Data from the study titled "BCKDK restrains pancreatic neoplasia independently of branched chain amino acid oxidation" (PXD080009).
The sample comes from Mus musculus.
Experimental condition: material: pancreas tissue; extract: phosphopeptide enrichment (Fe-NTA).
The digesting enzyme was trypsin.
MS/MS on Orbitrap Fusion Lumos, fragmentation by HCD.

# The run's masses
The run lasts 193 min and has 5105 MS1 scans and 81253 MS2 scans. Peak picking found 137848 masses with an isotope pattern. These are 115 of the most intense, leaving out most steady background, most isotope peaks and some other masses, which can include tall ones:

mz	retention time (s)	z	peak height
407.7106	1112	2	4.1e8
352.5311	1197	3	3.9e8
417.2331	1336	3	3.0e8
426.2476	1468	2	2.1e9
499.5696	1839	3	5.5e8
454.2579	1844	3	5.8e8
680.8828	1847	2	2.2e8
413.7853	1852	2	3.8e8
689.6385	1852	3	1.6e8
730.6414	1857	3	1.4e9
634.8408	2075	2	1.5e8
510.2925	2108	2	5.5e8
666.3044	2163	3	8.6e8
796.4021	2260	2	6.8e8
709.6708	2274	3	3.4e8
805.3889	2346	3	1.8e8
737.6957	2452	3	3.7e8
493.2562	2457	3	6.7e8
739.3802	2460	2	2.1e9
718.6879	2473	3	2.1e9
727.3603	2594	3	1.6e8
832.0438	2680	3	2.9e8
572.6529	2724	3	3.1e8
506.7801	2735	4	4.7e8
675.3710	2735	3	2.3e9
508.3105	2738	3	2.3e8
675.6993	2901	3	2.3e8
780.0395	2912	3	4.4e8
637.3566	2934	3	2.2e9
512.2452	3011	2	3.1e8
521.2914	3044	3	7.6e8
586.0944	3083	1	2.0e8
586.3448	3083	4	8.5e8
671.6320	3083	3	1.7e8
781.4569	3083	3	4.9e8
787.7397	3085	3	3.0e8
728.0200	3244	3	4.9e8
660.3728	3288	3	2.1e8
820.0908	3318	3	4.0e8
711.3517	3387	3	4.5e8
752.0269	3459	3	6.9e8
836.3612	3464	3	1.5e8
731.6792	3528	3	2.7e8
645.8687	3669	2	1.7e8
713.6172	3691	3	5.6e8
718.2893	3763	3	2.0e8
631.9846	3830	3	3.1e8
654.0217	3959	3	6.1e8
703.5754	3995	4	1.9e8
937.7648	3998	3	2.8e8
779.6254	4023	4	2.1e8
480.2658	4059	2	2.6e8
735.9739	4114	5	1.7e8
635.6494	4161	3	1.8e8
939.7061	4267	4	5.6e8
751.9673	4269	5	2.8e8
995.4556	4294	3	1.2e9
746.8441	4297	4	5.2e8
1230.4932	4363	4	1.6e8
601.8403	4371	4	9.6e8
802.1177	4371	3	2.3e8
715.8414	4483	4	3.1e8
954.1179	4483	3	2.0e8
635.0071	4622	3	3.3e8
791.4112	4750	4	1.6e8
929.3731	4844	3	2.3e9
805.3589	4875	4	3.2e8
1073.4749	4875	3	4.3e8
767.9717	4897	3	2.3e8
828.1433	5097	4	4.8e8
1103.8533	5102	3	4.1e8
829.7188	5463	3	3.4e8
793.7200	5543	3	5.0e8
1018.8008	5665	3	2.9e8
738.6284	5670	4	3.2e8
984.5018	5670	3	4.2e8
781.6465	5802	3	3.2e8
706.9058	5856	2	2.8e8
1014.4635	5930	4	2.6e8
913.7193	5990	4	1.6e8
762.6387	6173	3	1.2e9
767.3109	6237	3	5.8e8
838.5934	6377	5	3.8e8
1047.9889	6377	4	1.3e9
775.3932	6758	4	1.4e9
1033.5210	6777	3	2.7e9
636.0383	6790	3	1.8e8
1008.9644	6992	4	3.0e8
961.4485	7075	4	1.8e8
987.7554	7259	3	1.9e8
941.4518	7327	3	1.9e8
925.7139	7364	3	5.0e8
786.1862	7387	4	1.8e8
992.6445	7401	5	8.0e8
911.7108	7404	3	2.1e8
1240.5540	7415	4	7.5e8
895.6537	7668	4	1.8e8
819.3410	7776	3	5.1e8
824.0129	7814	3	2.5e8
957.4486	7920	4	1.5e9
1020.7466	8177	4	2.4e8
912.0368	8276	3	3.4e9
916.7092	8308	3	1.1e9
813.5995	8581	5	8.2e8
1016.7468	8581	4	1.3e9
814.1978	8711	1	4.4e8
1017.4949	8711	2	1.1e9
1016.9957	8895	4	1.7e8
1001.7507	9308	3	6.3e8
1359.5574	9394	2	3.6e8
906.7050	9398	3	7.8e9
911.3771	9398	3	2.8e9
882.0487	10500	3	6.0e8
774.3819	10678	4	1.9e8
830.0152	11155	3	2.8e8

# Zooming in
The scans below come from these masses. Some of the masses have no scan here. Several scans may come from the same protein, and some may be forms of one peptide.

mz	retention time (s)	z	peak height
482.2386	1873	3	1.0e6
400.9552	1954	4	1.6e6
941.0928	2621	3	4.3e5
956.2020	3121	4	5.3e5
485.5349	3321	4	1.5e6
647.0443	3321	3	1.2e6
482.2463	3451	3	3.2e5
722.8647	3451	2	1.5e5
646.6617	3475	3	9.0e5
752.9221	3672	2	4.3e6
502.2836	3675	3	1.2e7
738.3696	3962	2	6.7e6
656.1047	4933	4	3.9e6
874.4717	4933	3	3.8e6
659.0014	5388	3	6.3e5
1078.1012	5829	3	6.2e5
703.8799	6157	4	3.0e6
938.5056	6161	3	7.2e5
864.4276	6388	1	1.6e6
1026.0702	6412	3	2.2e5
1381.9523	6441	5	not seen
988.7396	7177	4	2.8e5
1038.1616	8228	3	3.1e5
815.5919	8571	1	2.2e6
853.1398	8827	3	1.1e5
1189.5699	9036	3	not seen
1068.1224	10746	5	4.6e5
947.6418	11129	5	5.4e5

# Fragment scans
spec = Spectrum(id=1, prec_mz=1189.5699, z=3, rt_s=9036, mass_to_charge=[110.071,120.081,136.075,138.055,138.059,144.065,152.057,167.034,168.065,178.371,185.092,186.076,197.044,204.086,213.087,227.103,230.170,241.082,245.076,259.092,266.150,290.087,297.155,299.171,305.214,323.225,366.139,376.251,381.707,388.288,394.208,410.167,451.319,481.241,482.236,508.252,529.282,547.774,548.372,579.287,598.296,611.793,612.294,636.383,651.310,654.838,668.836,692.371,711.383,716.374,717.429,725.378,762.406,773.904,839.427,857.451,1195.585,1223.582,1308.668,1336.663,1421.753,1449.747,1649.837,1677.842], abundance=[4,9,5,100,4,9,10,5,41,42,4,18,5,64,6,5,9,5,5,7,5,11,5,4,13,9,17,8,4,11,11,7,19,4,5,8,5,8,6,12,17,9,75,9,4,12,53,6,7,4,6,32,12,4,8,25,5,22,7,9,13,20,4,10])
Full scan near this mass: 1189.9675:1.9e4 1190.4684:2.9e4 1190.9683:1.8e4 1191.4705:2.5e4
What it could be:
- [TMTpro]-SDIWSLGC[Carbamidomethyl]IILDMATC[Carbamidomethyl]SFLN[Deamidated]DTEAMQLR selected as M+1 [0.25]
- [TMTpro]-SRSC[Carbamidomethyl]SDSEGERSPQQEEETGVTNGFGK[TMTpro] [0.20]
- [TMTpro]-SDIWSLGC[Carbamidomethyl]IILDMATC[Carbamidomethyl]SFLNDTEAMQ[Deamidated]LR selected as M+1 [0.10]
Annotated peaks, taking the likeliest candidate: 1223.582 = b8, 1449.747 = b10, 305.214 = whole tag, 1336.663 = b9, 120.081 = immonium F, 482.236 = y8²⁺

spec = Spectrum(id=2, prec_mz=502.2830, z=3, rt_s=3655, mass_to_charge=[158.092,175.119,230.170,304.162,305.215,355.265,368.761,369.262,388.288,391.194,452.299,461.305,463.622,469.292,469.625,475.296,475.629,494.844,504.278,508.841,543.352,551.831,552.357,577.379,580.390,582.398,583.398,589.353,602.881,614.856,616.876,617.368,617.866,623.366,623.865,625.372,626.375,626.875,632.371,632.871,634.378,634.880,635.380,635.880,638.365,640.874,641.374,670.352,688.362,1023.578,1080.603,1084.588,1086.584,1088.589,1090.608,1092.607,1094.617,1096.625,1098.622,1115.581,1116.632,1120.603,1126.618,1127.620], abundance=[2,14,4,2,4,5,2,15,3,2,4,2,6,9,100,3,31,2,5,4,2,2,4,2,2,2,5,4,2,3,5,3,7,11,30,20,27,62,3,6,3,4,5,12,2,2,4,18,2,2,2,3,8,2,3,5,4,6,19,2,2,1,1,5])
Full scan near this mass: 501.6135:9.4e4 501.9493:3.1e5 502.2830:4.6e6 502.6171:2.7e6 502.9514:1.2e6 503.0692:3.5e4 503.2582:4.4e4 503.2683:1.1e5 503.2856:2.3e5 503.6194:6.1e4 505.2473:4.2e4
What it could be:
- [TMTpro]-K[TMTpro]PS[Phospho]LSER [0.45]
Annotated peaks: 469.625 = precursor-H3PO4³⁺, 670.352 = y6-H3PO4, 369.262 = b1²⁺, 175.119 = y1, 504.278 = y4, 616.876 = b6-H3PO4²⁺, 508.841 = b4-H3PO4²⁺, 552.357 = b5-H3PO4²⁺, 452.299 = b3-H3PO4²⁺, 305.215 = whole tag, 158.092 = y1-NH3, 391.194 = y3, 304.162 = y2

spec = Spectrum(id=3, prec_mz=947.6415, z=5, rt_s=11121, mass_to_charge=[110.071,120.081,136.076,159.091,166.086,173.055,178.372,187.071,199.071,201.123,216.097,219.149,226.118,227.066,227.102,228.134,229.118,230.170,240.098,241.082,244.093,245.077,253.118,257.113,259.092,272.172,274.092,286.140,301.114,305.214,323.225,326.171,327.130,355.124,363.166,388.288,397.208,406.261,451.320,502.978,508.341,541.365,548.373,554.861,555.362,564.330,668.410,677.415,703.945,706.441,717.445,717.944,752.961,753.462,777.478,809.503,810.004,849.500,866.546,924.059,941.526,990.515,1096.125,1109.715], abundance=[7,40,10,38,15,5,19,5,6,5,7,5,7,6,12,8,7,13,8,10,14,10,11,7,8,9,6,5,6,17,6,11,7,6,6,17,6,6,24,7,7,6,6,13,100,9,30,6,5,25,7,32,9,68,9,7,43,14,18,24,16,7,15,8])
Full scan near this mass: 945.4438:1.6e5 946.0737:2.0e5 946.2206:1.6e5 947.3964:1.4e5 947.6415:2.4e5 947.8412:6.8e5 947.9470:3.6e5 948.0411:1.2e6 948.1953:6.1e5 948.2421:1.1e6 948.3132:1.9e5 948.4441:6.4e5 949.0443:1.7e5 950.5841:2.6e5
What it could be:
- [TMTpro]-TASIK[TMTpro]PEVALLDTQDMENMS[Phospho]DDDGWEFVNLGDQQSF [0.75]
- [TMTpro]-TASIK[TMTpro]PEVALLDTQDMENMSDDDGWEFVNLGDQQS[Phospho]F [0.10]
Annotated peaks, taking the likeliest candidate: 555.362 = b5²⁺, 753.462 = b9²⁺, 810.004 = b10²⁺, 120.081 = immonium F, 159.091 = immonium W, 717.944 = b8²⁺, 668.410 = b7²⁺, 924.059 = b12²⁺, 866.546 = b11²⁺, 305.214 = whole tag, 166.086 = y1, 1096.125 = b15²⁺, 244.093 = QD internal, 227.102 = PE internal, 326.171 = PEV internal, 253.118 = y2, 564.330 = b3, 228.134 = NL internal, 1109.715 = b5, 229.118 = EV internal, 216.097 = QS internal, 363.166 = y3-H2O, 406.261 = b1, 397.208 = PEVA internal, 677.415 = b4, 301.114 = GDQ internal, 173.055 = DG internal, 286.140 = LGD internal, 201.123 = SI internal

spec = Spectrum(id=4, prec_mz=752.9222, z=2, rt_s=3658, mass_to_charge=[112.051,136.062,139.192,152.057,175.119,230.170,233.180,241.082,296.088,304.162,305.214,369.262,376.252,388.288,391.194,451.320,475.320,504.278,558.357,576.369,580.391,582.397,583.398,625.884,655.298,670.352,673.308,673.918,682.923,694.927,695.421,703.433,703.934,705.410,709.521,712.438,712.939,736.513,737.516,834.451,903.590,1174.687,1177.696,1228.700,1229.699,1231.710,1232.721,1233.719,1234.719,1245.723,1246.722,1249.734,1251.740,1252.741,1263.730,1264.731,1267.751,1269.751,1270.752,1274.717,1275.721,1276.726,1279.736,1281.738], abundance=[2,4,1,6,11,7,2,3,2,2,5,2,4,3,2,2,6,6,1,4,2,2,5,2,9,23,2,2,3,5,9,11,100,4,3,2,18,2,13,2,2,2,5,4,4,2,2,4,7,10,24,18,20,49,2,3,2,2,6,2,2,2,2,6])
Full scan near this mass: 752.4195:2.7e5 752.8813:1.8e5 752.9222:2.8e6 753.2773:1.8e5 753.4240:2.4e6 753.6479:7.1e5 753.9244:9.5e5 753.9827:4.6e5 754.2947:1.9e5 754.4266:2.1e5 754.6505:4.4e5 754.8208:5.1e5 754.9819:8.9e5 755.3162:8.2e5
What it could be:
- [TMTpro]-K[TMTpro]PS[Phospho]LSER [0.80]
Annotated peaks: 703.934 = precursor-H3PO4²⁺, 670.352 = y6-H3PO4, 737.516 = b1, 175.119 = y1, 504.278 = y4, 305.214 = whole tag, 709.521 = a1, 391.194 = y3, 903.590 = b3-H3PO4, 304.162 = y2

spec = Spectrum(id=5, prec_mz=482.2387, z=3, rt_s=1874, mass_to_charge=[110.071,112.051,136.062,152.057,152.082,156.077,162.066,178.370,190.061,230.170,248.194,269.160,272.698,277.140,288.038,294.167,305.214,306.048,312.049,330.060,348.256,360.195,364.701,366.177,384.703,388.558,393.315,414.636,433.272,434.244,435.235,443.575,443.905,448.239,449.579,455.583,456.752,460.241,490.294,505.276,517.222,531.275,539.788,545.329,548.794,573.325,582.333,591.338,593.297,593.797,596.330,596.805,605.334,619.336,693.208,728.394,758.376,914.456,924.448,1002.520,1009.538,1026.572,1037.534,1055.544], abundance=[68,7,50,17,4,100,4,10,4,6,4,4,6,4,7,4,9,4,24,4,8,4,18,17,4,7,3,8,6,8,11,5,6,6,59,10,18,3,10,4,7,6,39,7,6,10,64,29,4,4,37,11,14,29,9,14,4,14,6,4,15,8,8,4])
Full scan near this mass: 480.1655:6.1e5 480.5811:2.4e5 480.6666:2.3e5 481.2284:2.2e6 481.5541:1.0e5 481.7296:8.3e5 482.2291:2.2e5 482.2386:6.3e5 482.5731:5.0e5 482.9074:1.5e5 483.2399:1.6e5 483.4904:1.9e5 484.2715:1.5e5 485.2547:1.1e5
What it could be:
- [TMTpro]-QGEHRPS[Phospho]LH [0.99]
Annotated peaks: 156.077 = y1, 110.071 = immonium H, 449.579 = precursor-H3PO4³⁺, 539.788 = b7-H3PO4²⁺, 596.330 = b8-H3PO4²⁺, 619.336 = b3, 591.338 = a3, 456.752 = b5²⁺, 364.701 = y6-H3PO4²⁺, 914.456 = y8-H3PO4, 728.394 = y6-H3PO4, 435.235 = y4-H3PO4, 490.294 = b2, 305.214 = whole tag, 433.272 = b1, 448.239 = b5-NH3²⁺, 505.276 = b6²⁺, 269.160 = y2, 294.167 = HR internal

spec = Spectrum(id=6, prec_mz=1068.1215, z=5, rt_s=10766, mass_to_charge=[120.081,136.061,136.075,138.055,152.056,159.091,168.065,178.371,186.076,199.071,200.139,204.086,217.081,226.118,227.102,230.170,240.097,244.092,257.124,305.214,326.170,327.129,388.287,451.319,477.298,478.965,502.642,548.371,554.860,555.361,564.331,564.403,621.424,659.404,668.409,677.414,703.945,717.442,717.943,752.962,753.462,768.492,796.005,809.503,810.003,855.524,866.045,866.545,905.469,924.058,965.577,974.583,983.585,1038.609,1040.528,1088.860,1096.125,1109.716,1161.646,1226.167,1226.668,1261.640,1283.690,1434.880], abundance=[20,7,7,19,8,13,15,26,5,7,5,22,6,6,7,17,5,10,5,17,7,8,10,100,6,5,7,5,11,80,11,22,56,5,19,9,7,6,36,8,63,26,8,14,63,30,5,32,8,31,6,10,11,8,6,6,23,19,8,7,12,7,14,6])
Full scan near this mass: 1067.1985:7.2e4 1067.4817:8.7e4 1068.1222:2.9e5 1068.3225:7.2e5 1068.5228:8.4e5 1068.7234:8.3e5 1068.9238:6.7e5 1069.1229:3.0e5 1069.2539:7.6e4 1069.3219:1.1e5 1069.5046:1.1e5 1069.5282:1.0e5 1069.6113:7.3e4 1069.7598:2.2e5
What it could be:
- [TMTpro]-TASIK[TMTpro]PEVALLDTQDMENMS[Phospho]DDDGWEFVNLGDQQSFGIK[TMTpro] [0.99]
Annotated peaks: 451.319 = y1, 555.361 = b5²⁺, 810.003 = b10²⁺, 753.462 = b9²⁺, 621.424 = y3, 717.943 = b8²⁺, 866.545 = b11²⁺, 924.058 = b12²⁺, 855.524 = y5, 768.492 = y4, 1096.125 = b15²⁺, 564.403 = y2, 120.081 = immonium F, 668.409 = b7²⁺, 1109.716 = b5, 305.214 = whole tag, 1283.690 = y9, 159.091 = immonium W, 1226.668 = y8, 564.331 = b3, 983.585 = y6, 974.583 = b13²⁺, 244.092 = QD internal, 677.414 = b4, 1038.609 = b14²⁺, 1161.646 = b16²⁺, 227.102 = PE internal, 326.170 = PEV internal, 1226.167 = b17²⁺, 199.071 = DT-H2O internal, 965.577 = y6-H2O, 1434.880 = b8, 477.298 = b2, 217.081 = DT internal, 659.404 = b4-H2O, 257.124 = QQ internal

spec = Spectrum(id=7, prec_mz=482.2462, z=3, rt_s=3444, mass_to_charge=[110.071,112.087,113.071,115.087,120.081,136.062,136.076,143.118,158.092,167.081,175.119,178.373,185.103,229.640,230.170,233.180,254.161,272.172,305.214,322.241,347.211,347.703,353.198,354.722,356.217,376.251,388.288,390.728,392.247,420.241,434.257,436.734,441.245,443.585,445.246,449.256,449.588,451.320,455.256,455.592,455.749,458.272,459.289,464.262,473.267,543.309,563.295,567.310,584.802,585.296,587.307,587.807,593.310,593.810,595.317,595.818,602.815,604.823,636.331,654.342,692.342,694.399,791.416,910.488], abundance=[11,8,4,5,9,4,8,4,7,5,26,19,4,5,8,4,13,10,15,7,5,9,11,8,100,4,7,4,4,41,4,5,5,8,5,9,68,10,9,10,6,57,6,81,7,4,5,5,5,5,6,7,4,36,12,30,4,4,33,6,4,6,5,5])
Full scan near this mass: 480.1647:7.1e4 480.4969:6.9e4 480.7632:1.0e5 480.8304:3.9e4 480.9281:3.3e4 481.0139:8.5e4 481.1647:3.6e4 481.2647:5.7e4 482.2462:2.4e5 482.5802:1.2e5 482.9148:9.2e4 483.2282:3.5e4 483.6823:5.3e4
What it could be:
- [TMTpro]-DFS[Phospho]PRPVSR [0.99]
Annotated peaks: 356.217 = y6²⁺, 464.262 = y8-H3PO4²⁺, 449.588 = precursor-H3PO4³⁺, 458.272 = y4, 420.241 = b1, 636.331 = b3-H3PO4, 175.119 = y1, 305.214 = whole tag, 254.161 = PR internal, 347.703 = y6-NH3²⁺, 120.081 = immonium F, 112.087 = immonium R-NH3, 158.092 = y1-NH3, 694.399 = y6-NH3, 441.245 = y4-NH3, 445.246 = b5-H3PO4²⁺, 229.640 = y4²⁺, 567.310 = b2, 347.211 = y6-H2O²⁺, 390.728 = y7-H3PO4²⁺, 543.309 = b7-H3PO4²⁺, 392.247 = a1

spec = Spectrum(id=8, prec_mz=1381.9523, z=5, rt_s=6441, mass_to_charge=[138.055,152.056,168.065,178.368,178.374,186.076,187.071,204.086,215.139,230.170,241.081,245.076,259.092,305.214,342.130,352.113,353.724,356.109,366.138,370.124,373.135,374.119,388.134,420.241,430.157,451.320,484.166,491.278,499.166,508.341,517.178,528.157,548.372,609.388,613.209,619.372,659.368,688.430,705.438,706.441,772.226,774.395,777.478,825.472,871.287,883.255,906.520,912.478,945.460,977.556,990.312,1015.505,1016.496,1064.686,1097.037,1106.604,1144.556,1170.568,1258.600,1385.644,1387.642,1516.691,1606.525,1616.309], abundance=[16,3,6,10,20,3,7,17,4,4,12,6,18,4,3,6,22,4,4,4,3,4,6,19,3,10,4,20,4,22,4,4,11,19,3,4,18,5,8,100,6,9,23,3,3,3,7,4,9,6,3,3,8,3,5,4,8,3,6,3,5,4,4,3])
What it could be: unidentified

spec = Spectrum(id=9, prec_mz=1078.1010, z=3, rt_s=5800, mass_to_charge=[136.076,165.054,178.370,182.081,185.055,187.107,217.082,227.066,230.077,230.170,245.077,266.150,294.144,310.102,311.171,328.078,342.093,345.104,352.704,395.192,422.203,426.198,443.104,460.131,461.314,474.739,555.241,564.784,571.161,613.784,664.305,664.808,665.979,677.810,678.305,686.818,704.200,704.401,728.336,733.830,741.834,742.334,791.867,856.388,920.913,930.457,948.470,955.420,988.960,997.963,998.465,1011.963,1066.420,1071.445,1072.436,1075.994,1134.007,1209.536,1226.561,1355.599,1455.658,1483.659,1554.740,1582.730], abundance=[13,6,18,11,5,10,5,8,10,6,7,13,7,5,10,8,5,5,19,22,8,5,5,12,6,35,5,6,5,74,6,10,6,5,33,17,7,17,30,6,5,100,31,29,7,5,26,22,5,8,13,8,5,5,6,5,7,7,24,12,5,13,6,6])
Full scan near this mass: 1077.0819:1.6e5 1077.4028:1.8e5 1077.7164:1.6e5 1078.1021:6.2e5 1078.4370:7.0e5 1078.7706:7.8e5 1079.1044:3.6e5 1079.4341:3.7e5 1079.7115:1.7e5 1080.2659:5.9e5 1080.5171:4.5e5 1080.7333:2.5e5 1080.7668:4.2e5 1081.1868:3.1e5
What it could be:
- [TMTpro]-RQDEDYDEQVEES[Phospho]LQDEDDNDVY [0.99]
Annotated peaks: 742.334 = b9²⁺, 613.784 = b7²⁺, 474.739 = b5²⁺, 678.305 = b8²⁺, 791.867 = b10²⁺, 856.388 = b11²⁺, 948.470 = b5, 1226.561 = b7, 955.420 = b13-H3PO4²⁺, 352.704 = b3²⁺, 704.401 = b3, 1483.659 = b9, 136.076 = immonium Y, 1355.599 = b8, 460.131 = DDND internal, 182.081 = y1, 230.077 = DN internal, 227.066 = DE-H2O internal, 1011.963 = b14-H3PO4²⁺, 920.913 = b12²⁺, 245.077 = DE internal, 1209.536 = b7-NH3, 461.314 = b1, 1554.740 = a10, 1582.730 = b10, 217.082 = DE-CO internal, 1075.994 = b15-H3PO4²⁺, 345.104 = DDN internal, 1455.658 = a9, 930.457 = b5-H2O

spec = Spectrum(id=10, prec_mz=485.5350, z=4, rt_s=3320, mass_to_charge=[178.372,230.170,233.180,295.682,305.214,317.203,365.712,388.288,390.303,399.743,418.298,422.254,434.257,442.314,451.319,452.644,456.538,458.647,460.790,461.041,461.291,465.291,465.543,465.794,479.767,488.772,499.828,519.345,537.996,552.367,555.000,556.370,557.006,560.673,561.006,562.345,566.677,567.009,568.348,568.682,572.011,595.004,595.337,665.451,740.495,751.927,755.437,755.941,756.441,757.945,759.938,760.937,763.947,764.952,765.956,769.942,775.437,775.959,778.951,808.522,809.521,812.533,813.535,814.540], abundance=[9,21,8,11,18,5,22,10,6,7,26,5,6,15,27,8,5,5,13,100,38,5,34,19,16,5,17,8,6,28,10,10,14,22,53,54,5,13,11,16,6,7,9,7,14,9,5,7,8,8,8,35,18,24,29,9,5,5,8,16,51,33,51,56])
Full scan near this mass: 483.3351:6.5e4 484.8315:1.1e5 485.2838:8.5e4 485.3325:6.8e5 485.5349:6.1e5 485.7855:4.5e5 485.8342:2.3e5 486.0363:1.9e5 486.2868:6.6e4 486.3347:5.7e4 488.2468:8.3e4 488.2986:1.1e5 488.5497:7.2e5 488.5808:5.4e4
What it could be:
- [TMTpro]-ERAS[Phospho]LDK[TMTpro]K[TMTpro] [0.99]
Annotated peaks: 461.041 = precursor-H3PO4⁴⁺, 461.291 = precursor-H3PO4⁴⁺ isotope, 451.319 = y1, 365.712 = b4-H3PO4²⁺, 305.214 = whole tag, 499.828 = y3²⁺, 479.767 = b6-H3PO4²⁺, 442.314 = y2²⁺, 295.682 = b2²⁺, 556.370 = y4²⁺, 434.257 = b1, 422.254 = b5-H3PO4²⁺

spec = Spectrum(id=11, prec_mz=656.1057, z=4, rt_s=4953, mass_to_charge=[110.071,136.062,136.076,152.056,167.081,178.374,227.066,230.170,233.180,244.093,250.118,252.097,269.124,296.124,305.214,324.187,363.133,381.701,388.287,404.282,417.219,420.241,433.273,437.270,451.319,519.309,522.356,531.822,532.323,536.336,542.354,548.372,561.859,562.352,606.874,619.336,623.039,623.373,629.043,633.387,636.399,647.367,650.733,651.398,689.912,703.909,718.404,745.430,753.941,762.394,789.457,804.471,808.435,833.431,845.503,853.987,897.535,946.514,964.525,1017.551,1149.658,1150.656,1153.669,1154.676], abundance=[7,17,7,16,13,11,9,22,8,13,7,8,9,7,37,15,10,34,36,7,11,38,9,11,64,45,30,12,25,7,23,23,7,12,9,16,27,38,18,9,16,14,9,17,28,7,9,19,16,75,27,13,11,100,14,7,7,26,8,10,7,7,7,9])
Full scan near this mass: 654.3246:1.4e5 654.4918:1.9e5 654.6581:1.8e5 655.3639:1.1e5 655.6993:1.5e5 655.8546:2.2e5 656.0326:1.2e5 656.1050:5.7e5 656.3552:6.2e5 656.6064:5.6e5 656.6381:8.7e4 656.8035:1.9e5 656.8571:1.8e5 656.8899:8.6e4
What it could be:
- [TMTpro]-DVQDAIAQS[Phospho]PEK[TMTpro]EAK[TMTpro] [0.99]
Annotated peaks: 833.431 = b5, 762.394 = b4, 451.319 = y1, 519.309 = b2, 420.241 = b1, 305.214 = whole tag, 522.356 = y2, 689.912 = y7-H3PO4²⁺, 789.457 = y9-H3PO4²⁺, 946.514 = b6, 542.354 = y4²⁺, 651.398 = y3, 753.941 = y8-H3PO4²⁺, 647.367 = b3, 244.093 = QD internal, 562.352 = EK[TMTpro] internal, 437.270 = y6³⁺, 1017.551 = b7, 606.874 = y5²⁺, 633.387 = y3-H2O

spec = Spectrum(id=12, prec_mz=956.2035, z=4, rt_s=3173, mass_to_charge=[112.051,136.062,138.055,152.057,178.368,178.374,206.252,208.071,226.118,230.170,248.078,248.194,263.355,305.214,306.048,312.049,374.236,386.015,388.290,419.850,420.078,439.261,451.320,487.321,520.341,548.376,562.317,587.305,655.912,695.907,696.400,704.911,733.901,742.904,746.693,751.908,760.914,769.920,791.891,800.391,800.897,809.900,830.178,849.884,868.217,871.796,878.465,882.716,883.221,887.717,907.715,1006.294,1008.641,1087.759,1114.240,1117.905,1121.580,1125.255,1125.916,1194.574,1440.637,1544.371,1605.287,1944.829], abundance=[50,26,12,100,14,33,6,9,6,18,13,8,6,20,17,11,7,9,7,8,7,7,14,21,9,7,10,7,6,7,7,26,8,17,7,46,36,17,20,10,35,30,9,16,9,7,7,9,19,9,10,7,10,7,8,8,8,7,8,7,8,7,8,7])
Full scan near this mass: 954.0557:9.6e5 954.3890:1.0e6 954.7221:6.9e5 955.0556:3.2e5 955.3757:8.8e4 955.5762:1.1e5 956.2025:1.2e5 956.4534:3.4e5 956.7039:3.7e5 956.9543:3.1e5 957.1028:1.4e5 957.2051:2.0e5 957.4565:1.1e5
What it could be: no confident match

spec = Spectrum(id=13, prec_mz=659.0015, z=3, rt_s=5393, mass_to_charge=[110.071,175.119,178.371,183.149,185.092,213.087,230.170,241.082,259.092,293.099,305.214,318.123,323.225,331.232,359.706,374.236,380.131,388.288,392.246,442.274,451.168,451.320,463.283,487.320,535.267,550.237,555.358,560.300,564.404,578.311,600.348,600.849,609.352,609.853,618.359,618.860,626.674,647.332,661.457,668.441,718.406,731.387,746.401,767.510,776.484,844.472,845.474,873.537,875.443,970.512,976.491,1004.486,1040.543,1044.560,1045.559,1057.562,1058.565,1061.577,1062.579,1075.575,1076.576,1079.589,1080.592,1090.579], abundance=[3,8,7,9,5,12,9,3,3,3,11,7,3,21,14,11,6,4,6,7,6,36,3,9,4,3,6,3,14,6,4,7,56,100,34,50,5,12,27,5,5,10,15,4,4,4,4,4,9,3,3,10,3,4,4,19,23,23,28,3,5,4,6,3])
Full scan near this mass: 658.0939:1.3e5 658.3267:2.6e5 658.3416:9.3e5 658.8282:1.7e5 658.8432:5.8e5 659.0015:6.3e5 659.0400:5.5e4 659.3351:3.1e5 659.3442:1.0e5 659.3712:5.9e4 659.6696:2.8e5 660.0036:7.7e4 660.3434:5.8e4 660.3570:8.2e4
What it could be:
- [TMTpro]-SADS[Phospho]VEEPDPLK[TMTpro] [0.99]
Annotated peaks: 451.320 = y1, 661.457 = y3, 331.232 = y3²⁺, 746.401 = b5-H3PO4, 564.404 = y2, 647.332 = b4-H3PO4, 305.214 = whole tag, 1004.486 = b7-H3PO4, 875.443 = b6-H3PO4, 578.311 = b3, 392.246 = b1, 873.537 = y5, 776.484 = y4, 560.300 = b3-H2O, 463.283 = b2

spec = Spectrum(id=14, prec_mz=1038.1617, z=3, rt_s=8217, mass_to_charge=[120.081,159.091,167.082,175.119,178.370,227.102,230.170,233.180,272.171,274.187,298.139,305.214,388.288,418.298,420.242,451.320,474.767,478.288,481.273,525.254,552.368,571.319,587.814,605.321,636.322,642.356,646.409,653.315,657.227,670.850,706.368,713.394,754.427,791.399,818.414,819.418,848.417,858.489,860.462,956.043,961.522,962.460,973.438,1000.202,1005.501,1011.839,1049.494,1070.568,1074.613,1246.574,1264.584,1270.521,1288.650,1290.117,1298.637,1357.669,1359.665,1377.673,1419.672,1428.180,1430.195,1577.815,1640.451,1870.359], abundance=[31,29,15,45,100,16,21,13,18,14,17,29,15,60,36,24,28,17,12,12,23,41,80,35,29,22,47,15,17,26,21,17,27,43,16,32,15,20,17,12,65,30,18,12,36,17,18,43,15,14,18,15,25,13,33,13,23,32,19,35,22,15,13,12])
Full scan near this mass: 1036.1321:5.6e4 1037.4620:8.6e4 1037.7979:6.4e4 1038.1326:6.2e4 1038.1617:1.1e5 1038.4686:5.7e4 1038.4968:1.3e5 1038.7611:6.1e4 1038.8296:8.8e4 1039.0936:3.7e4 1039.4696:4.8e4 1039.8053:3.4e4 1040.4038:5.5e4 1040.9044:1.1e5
What it could be:
- [TMTpro]-DQGWGNSQSLPEAPS[Phospho]PELLEDFRR [0.99]
Annotated peaks: 587.814 = y9²⁺, 175.119 = y1, 791.399 = b4, 1005.501 = precursor-H3PO4³⁺, 420.242 = b1, 605.321 = b3, 819.418 = y14-H3PO4²⁺, 1377.673 = b10, 120.081 = immonium F, 962.460 = b6, 305.214 = whole tag, 159.091 = immonium W, 474.767 = y7²⁺, 670.850 = y11-H3PO4²⁺, 1359.665 = b10-H2O, 706.368 = y12-H3PO4²⁺, 1264.584 = b9, 1049.494 = b7, 478.288 = y3, 298.139 = PEA internal, 818.414 = y6-NH3, 848.417 = b5, 1246.574 = b9-H2O

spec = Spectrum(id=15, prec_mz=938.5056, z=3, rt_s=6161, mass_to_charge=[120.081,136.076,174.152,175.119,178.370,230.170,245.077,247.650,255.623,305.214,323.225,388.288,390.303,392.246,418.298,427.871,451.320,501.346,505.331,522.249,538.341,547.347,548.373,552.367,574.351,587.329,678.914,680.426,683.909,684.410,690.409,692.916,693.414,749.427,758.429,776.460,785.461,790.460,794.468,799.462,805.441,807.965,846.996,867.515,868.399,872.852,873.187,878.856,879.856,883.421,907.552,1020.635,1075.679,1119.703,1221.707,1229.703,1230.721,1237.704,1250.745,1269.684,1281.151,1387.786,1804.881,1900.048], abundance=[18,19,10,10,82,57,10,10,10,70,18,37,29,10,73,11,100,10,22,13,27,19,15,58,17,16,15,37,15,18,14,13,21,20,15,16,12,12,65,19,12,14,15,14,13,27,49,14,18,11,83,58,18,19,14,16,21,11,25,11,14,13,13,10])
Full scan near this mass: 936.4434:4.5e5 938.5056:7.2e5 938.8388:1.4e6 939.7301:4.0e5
What it could be:
- [TMTpro]-ISS[Phospho]K[TMTpro]S[Phospho]PGHMVILNQTK[TMTpro] selected as M+1 [0.95]
Annotated peaks: 451.320 = y1, 907.552 = y5, 418.298 = b1, 305.214 = whole tag, 794.468 = y4, 1020.635 = y6, 552.367 = y2, 680.426 = y3, 390.303 = a1, 1250.745 = y8, 505.331 = b2, 1119.703 = y7, 574.351 = b3-H3PO4, 776.460 = y4-H2O, 587.329 = b5-H3PO4²⁺, 522.249 = PGHMV internal

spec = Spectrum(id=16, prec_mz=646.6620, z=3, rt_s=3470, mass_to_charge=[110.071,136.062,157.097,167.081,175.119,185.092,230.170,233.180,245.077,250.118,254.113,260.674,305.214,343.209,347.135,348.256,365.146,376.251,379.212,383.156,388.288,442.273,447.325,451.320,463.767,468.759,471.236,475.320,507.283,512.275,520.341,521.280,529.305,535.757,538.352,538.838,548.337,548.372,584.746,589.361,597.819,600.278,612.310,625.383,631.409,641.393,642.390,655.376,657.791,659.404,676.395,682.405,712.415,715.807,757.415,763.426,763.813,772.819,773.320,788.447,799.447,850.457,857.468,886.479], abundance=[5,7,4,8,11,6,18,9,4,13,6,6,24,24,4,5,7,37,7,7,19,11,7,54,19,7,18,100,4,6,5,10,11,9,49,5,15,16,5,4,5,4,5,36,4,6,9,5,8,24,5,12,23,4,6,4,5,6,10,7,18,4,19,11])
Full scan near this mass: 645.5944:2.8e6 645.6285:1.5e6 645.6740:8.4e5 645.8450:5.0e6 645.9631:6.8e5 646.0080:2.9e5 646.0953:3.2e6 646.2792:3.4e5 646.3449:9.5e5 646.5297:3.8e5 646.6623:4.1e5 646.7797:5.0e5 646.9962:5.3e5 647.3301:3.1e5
What it could be:
- [TMTpro]-AVPSES[Phospho]PSSSSSK[TMTpro] [0.99]
Annotated peaks: 475.320 = b2, 451.320 = y1, 538.352 = y2, 376.251 = b1, 625.383 = y3, 305.214 = whole tag, 659.404 = b4, 712.415 = y4, 857.468 = b6-H3PO4, 799.447 = y5, 886.479 = y6, 167.081 = PS-H2O internal, 788.447 = b5, 447.325 = a2, 260.674 = y2-H2O²⁺, 185.092 = PS internal, 641.393 = b4-H2O, 348.256 = a1, 520.341 = y2-H2O, 157.097 = PS-CO internal, 631.409 = a4

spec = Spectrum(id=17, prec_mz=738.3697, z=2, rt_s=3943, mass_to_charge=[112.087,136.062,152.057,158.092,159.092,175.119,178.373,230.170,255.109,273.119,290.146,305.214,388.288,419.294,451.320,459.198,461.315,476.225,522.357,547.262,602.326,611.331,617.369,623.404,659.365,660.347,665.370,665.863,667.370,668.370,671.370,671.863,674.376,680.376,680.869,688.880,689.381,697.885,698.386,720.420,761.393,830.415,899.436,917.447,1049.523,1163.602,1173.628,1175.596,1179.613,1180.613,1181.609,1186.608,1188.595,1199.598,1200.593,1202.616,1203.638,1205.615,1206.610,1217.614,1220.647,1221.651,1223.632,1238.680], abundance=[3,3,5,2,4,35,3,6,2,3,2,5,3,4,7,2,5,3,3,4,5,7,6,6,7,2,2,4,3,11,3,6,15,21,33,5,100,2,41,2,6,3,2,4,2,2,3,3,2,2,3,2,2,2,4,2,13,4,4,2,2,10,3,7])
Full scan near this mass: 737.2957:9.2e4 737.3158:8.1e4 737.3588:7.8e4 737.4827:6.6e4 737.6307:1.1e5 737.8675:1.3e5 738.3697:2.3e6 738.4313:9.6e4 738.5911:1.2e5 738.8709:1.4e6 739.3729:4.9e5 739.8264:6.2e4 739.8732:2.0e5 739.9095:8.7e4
What it could be:
- [TMTpro]-RSS[Phospho]TLAWDR [0.85]
- [TMTpro]-RS[Phospho]STLAWDR [0.15]
Annotated peaks, taking the likeliest candidate: 689.381 = precursor-H3PO4²⁺, 175.119 = y1, 1203.638 = b8-H3PO4, 617.369 = b3-H3PO4, 761.393 = y6, 602.326 = b8-H3PO4²⁺, 461.315 = b1, 305.214 = whole tag, 547.262 = y4, 917.447 = y8-H3PO4, 159.092 = immonium W, 112.087 = immonium R-NH3, 830.415 = y7-H3PO4, 476.225 = y3, 273.119 = y2-NH3, 660.347 = y5, 290.146 = y2, 158.092 = y1-NH3, 459.198 = y3-NH3

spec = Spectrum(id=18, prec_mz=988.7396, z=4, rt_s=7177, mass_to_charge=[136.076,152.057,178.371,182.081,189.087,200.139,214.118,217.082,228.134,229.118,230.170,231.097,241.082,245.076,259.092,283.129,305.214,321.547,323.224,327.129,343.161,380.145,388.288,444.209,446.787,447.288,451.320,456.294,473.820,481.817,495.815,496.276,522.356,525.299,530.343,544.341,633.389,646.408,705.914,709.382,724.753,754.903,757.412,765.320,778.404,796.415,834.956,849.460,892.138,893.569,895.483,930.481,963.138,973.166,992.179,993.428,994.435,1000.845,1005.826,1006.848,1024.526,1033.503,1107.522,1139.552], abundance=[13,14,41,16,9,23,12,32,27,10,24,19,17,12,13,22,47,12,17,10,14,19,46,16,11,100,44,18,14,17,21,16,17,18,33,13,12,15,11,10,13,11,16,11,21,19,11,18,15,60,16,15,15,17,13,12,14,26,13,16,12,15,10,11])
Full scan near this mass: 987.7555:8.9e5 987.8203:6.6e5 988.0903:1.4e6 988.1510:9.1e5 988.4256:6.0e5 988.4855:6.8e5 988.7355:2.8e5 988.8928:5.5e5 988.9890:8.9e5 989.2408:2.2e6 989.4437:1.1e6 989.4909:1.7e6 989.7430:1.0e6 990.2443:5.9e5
What it could be:
- [TMTpro]-DVMQVT[Phospho]FMS[Phospho]NSFK[TMTpro]SSSVALNM[Oxidation]QRQK[TMTpro] [0.35]
Annotated peaks: 305.214 = whole tag, 451.320 = y1, 778.404 = b4, 834.956 = y12²⁺

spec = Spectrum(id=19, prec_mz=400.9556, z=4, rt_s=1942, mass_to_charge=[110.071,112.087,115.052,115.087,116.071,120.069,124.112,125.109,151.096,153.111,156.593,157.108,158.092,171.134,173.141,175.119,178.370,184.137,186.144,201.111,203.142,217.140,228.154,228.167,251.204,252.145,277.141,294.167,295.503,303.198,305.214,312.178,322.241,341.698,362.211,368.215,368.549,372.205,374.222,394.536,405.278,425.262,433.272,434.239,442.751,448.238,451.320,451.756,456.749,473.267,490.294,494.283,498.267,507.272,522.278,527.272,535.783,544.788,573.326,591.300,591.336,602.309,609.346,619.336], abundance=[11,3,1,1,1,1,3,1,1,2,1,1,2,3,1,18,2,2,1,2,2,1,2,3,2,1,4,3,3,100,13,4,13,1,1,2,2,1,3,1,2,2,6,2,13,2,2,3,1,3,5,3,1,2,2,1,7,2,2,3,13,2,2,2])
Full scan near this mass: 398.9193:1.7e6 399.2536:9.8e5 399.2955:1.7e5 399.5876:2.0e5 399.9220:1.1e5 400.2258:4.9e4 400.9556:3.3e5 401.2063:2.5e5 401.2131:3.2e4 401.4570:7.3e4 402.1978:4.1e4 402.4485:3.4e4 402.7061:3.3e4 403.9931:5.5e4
Relative to scan 5, this peptide measures about 156.10 Da heavier. The peaks in common include scan 5's b1, b2, b3 and b5²⁺. Shifted by that mass: scan 5's y1 to 312.178 (y2 here), y2 to 425.262 (y3 here).
What it could be:
- [TMTpro]-QGEHRPS[Phospho]LHR [0.99]
Annotated peaks: 175.119 = y1, 305.214 = whole tag, 591.336 = a3, 442.751 = y7-H3PO4²⁺, 110.071 = immonium H, 535.783 = y9-H3PO4²⁺, 433.272 = b1, 490.294 = b2, 312.178 = y2, 473.267 = b2-NH3, 374.222 = y6-H3PO4²⁺, 494.283 = y4-H3PO4, 112.087 = immonium R-NH3, 294.167 = y2-H2O, 158.092 = y1-NH3, 507.272 = y8-H3PO4²⁺, 425.262 = y3, 405.278 = a1, 602.309 = b3-NH3, 619.336 = b3, 448.238 = b5-NH3²⁺, 157.108 = y1-H2O, 456.749 = b5²⁺, 156.593 = y2²⁺

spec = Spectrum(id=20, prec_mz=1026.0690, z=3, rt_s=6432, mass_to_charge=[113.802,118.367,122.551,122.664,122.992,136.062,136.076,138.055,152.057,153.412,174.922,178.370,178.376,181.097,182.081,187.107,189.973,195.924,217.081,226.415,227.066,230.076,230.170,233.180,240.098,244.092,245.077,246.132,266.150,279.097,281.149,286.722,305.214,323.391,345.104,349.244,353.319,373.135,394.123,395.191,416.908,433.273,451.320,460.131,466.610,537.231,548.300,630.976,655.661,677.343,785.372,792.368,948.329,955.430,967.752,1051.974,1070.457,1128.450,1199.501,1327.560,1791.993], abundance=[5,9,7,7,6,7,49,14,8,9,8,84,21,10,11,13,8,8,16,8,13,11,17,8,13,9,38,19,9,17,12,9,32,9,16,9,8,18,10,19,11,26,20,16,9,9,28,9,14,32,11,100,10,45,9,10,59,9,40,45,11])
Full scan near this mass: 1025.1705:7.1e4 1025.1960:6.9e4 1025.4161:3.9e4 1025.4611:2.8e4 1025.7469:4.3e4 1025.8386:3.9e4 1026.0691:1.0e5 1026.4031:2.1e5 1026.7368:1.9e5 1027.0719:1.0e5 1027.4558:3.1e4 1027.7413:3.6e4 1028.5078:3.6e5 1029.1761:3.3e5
Against scan 9, this peptide measures about 156.10 Da lighter. The peaks in common include that scan's y1. Moved by the same mass: that scan's b3 to 548.300 (b2 here), b5 to 792.368 (b4 here), b7 to 1070.457 (b6 here), b8 to 1199.501 (b7 here), b9 to 1327.560 (b8 here).
What it could be:
- [TMTpro]-QDEDYDEQVEES[Phospho]LQDEDDNDVY [0.85]
Annotated peaks: 792.368 = b4, 1070.457 = b6, 136.076 = immonium Y, 1327.560 = b8, 955.430 = b5, 1199.501 = b7, 677.343 = b3, 305.214 = whole tag, 548.300 = b2, 433.273 = b1, 373.135 = DEQ internal, 460.131 = DDND internal, 345.104 = DDN internal, 281.149 = y2, 182.081 = y1, 394.123 = DYD internal

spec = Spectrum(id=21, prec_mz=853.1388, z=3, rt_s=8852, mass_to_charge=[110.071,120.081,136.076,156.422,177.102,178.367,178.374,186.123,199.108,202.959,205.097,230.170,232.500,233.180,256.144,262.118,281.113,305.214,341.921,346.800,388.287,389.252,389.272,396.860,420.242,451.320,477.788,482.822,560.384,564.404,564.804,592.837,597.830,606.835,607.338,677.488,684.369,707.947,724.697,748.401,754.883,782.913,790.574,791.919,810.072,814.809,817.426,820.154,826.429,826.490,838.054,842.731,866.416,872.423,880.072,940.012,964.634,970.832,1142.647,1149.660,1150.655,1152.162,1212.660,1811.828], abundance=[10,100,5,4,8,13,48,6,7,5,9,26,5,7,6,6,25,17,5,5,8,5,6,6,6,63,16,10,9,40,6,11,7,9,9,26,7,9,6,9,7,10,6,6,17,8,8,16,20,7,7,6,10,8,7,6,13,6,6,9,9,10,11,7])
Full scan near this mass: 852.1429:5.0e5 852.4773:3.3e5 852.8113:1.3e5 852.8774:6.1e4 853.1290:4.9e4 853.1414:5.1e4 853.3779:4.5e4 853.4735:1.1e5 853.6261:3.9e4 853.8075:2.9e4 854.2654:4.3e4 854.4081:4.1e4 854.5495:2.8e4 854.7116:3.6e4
What it could be:
- [TMTpro]-VRPLS[Phospho]DGNSPWSSLLIK[TMTpro] [0.85]
- [TMTpro]-VRPLSDGNS[Phospho]PWSSLLIK[TMTpro] [0.15]
Annotated peaks, taking the likeliest candidate: 451.320 = y1, 564.404 = y2, 677.488 = y3, 305.214 = whole tag, 477.788 = b6-H3PO4²⁺, 964.634 = y6, 1212.660 = b9-H3PO4, 482.822 = y6²⁺, 607.338 = b9-H3PO4²⁺ isotope, 748.401 = b11-H3PO4²⁺, 560.384 = b2, 606.835 = b9-H3PO4²⁺, 684.369 = PWSSLL internal, 790.574 = y4, 791.919 = b12-H3PO4²⁺

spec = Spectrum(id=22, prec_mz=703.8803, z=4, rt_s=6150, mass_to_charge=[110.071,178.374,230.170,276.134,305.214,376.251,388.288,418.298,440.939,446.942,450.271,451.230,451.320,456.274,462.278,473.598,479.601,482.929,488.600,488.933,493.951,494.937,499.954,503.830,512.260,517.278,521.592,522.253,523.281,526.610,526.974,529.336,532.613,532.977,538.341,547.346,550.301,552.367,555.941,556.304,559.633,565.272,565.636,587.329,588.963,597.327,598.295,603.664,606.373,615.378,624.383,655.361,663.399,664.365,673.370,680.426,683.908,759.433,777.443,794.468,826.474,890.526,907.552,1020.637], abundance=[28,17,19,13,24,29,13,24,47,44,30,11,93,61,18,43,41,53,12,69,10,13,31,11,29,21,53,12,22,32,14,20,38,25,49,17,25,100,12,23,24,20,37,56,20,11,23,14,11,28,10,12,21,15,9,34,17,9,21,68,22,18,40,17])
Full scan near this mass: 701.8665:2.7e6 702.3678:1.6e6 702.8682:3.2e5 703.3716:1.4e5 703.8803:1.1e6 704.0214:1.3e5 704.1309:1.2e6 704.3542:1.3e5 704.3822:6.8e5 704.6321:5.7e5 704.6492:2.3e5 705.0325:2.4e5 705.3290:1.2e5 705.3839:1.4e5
What it could be:
- [TMTpro]-IS[Phospho]SK[TMTpro]S[Phospho]PGHMVILNQTK[TMTpro] [0.60]
- [TMTpro]-ISS[Phospho]K[TMTpro]S[Phospho]PGHMVILNQTK[TMTpro] [0.40]
Annotated peaks, taking the likeliest candidate: 552.367 = y2, 451.320 = y1, 794.468 = y4, 587.329 = b5-H3PO4²⁺, 521.592 = b8³⁺, 907.552 = y5, 680.426 = y3, 110.071 = immonium H, 418.298 = b1, 305.214 = whole tag, 598.295 = b10³⁺, 663.399 = y3-NH3, 777.443 = y4-NH3, 565.272 = b9³⁺, 890.526 = y5-NH3, 1020.637 = y6, 664.365 = b7-H3PO4²⁺, 522.253 = PGHMV internal, 503.830 = b4-H3PO4²⁺

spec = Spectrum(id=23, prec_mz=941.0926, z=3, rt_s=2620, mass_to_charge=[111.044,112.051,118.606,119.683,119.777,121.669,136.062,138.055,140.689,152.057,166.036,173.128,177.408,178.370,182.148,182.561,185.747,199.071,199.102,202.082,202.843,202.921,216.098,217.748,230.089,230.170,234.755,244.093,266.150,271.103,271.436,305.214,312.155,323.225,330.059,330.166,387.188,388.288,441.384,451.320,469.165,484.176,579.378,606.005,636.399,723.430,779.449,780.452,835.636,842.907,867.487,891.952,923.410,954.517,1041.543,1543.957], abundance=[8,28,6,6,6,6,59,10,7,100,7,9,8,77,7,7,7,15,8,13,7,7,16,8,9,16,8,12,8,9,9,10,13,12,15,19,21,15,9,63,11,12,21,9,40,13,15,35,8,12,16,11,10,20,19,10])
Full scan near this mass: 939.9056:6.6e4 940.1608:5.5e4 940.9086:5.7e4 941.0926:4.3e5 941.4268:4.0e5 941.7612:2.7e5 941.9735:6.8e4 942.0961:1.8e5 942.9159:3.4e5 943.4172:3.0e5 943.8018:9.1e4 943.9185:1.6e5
What it could be:
- [Acetyl]-SSLGGGSQDAGGSSSSSNTNSSSGSGQK[TMTpro] [0.90]
Annotated peaks: 451.320 = y1, 636.399 = y3, 780.452 = y5, 579.378 = y2, 387.188 = b4, 954.517 = y7, 1041.543 = y8, 330.166 = b3, 867.487 = y6, 199.071 = b2-H2O, 312.155 = b3-H2O, 723.430 = y4, 202.082 = GGS internal, 244.093 = DAG internal, 305.214 = whole tag

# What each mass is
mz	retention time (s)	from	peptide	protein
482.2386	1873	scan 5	[TMTpro]-QGEHRPS[Phospho]LH	Irag2
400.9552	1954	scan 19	[TMTpro]-QGEHRPS[Phospho]LHR	Irag2
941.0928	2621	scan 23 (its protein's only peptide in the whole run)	[Acetyl]-SSLGGGSQDAGGSSSSSNTNSSSGSGQK[TMTpro]	Cxxc5 (rests on one peptide)
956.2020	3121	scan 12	unassigned	-
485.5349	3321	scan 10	[TMTpro]-ERAS[Phospho]LDK[TMTpro]K[TMTpro]	Sltm
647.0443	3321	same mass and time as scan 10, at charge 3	[TMTpro]-ERAS[Phospho]LDK[TMTpro]K[TMTpro]	Sltm
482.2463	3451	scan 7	[TMTpro]-DFS[Phospho]PRPVSR	Jcad
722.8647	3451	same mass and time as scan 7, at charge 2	[TMTpro]-DFS[Phospho]PRPVSR	Jcad
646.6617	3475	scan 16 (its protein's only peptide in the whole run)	[TMTpro]-AVPSES[Phospho]PSSSSSK[TMTpro]	Gtf2e2 (rests on one peptide)
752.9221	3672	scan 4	[TMTpro]-K[TMTpro]PS[Phospho]LSER (uncertain)	Irag2, if the peptide is right
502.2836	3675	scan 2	[TMTpro]-K[TMTpro]PS[Phospho]LSER (only a guess)	Irag2, if the peptide is right
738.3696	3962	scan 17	[TMTpro]-RSS[Phospho]TLAWDR (site uncertain)	Irag2
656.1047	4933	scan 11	[TMTpro]-DVQDAIAQS[Phospho]PEK[TMTpro]EAK[TMTpro]	Sltm
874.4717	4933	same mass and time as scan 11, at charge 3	[TMTpro]-DVQDAIAQS[Phospho]PEK[TMTpro]EAK[TMTpro]	Sltm
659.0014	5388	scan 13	[TMTpro]-SADS[Phospho]VEEPDPLK[TMTpro]	Jcad
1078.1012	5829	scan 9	[TMTpro]-RQDEDYDEQVEES[Phospho]LQDEDDNDVY	Ipo5
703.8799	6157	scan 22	[TMTpro]-IS[Phospho]SK[TMTpro]S[Phospho]PGHMVILNQTK[TMTpro] (site uncertain)	Sltm
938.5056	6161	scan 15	[TMTpro]-ISS[Phospho]K[TMTpro]S[Phospho]PGHMVILNQTK[TMTpro] selected as M+1	Sltm
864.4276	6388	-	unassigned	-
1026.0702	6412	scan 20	[TMTpro]-QDEDYDEQVEES[Phospho]LQDEDDNDVY	Ipo5
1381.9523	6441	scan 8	unassigned	-
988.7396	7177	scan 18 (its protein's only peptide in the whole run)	[TMTpro]-DVMQVT[Phospho]FMS[Phospho]NSFK[TMTpro]SSSVALNM[Oxidation]QRQK[TMTpro] (only a guess)	Stkld1, if the peptide is right (rests on one peptide)
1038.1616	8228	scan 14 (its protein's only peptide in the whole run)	[TMTpro]-DQGWGNSQSLPEAPS[Phospho]PELLEDFRR	Akna (rests on one peptide)
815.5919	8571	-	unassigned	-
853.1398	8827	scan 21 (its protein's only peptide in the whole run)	[TMTpro]-VRPLS[Phospho]DGNSPWSSLLIK[TMTpro] (site uncertain)	Map3k21 (rests on one peptide)
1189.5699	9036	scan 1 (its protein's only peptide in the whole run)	[TMTpro]-SDIWSLGC[Carbamidomethyl]IILDMATC[Carbamidomethyl]SFLN[Deamidated]DTEAMQLR selected as M+1 (only a guess)	Stkld1, if the peptide is right (rests on one peptide)
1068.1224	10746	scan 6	[TMTpro]-TASIK[TMTpro]PEVALLDTQDMENMS[Phospho]DDDGWEFVNLGDQQSFGIK[TMTpro]	Ipo5
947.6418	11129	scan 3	[TMTpro]-TASIK[TMTpro]PEVALLDTQDMENMS[Phospho]DDDGWEFVNLGDQQSF (site uncertain)	Ipo5

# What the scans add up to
- Scans 3, 6, 9 and 20: 4 peptides of Importin-5 (Ipo5, Q8BKC5). These scans cover residues 633-671 and 815-837 of its 1097 residues.
- Scans 5, 17 and 19: 3 peptides of Inositol 1,4,5-triphosphate receptor associated 2 (Irag2, Q60664). These scans cover residues 396-405 and 448-456 of its 539 residues. Scans 2 and 4 may belong here too.
- Scans 7 and 13: 2 peptides of Junctional cadherin 5-associated protein (Jcad, Q5DTX6). These scans cover residues 952-960 and 1245-1256 of its 1320 residues.
- Scans 10, 11, 15 and 22: 3 peptides of SAFB-like transcription modulator (Sltm, Q8CH25). These scans cover residues 281-295, 548-563 and 586-593 of its 1031 residues.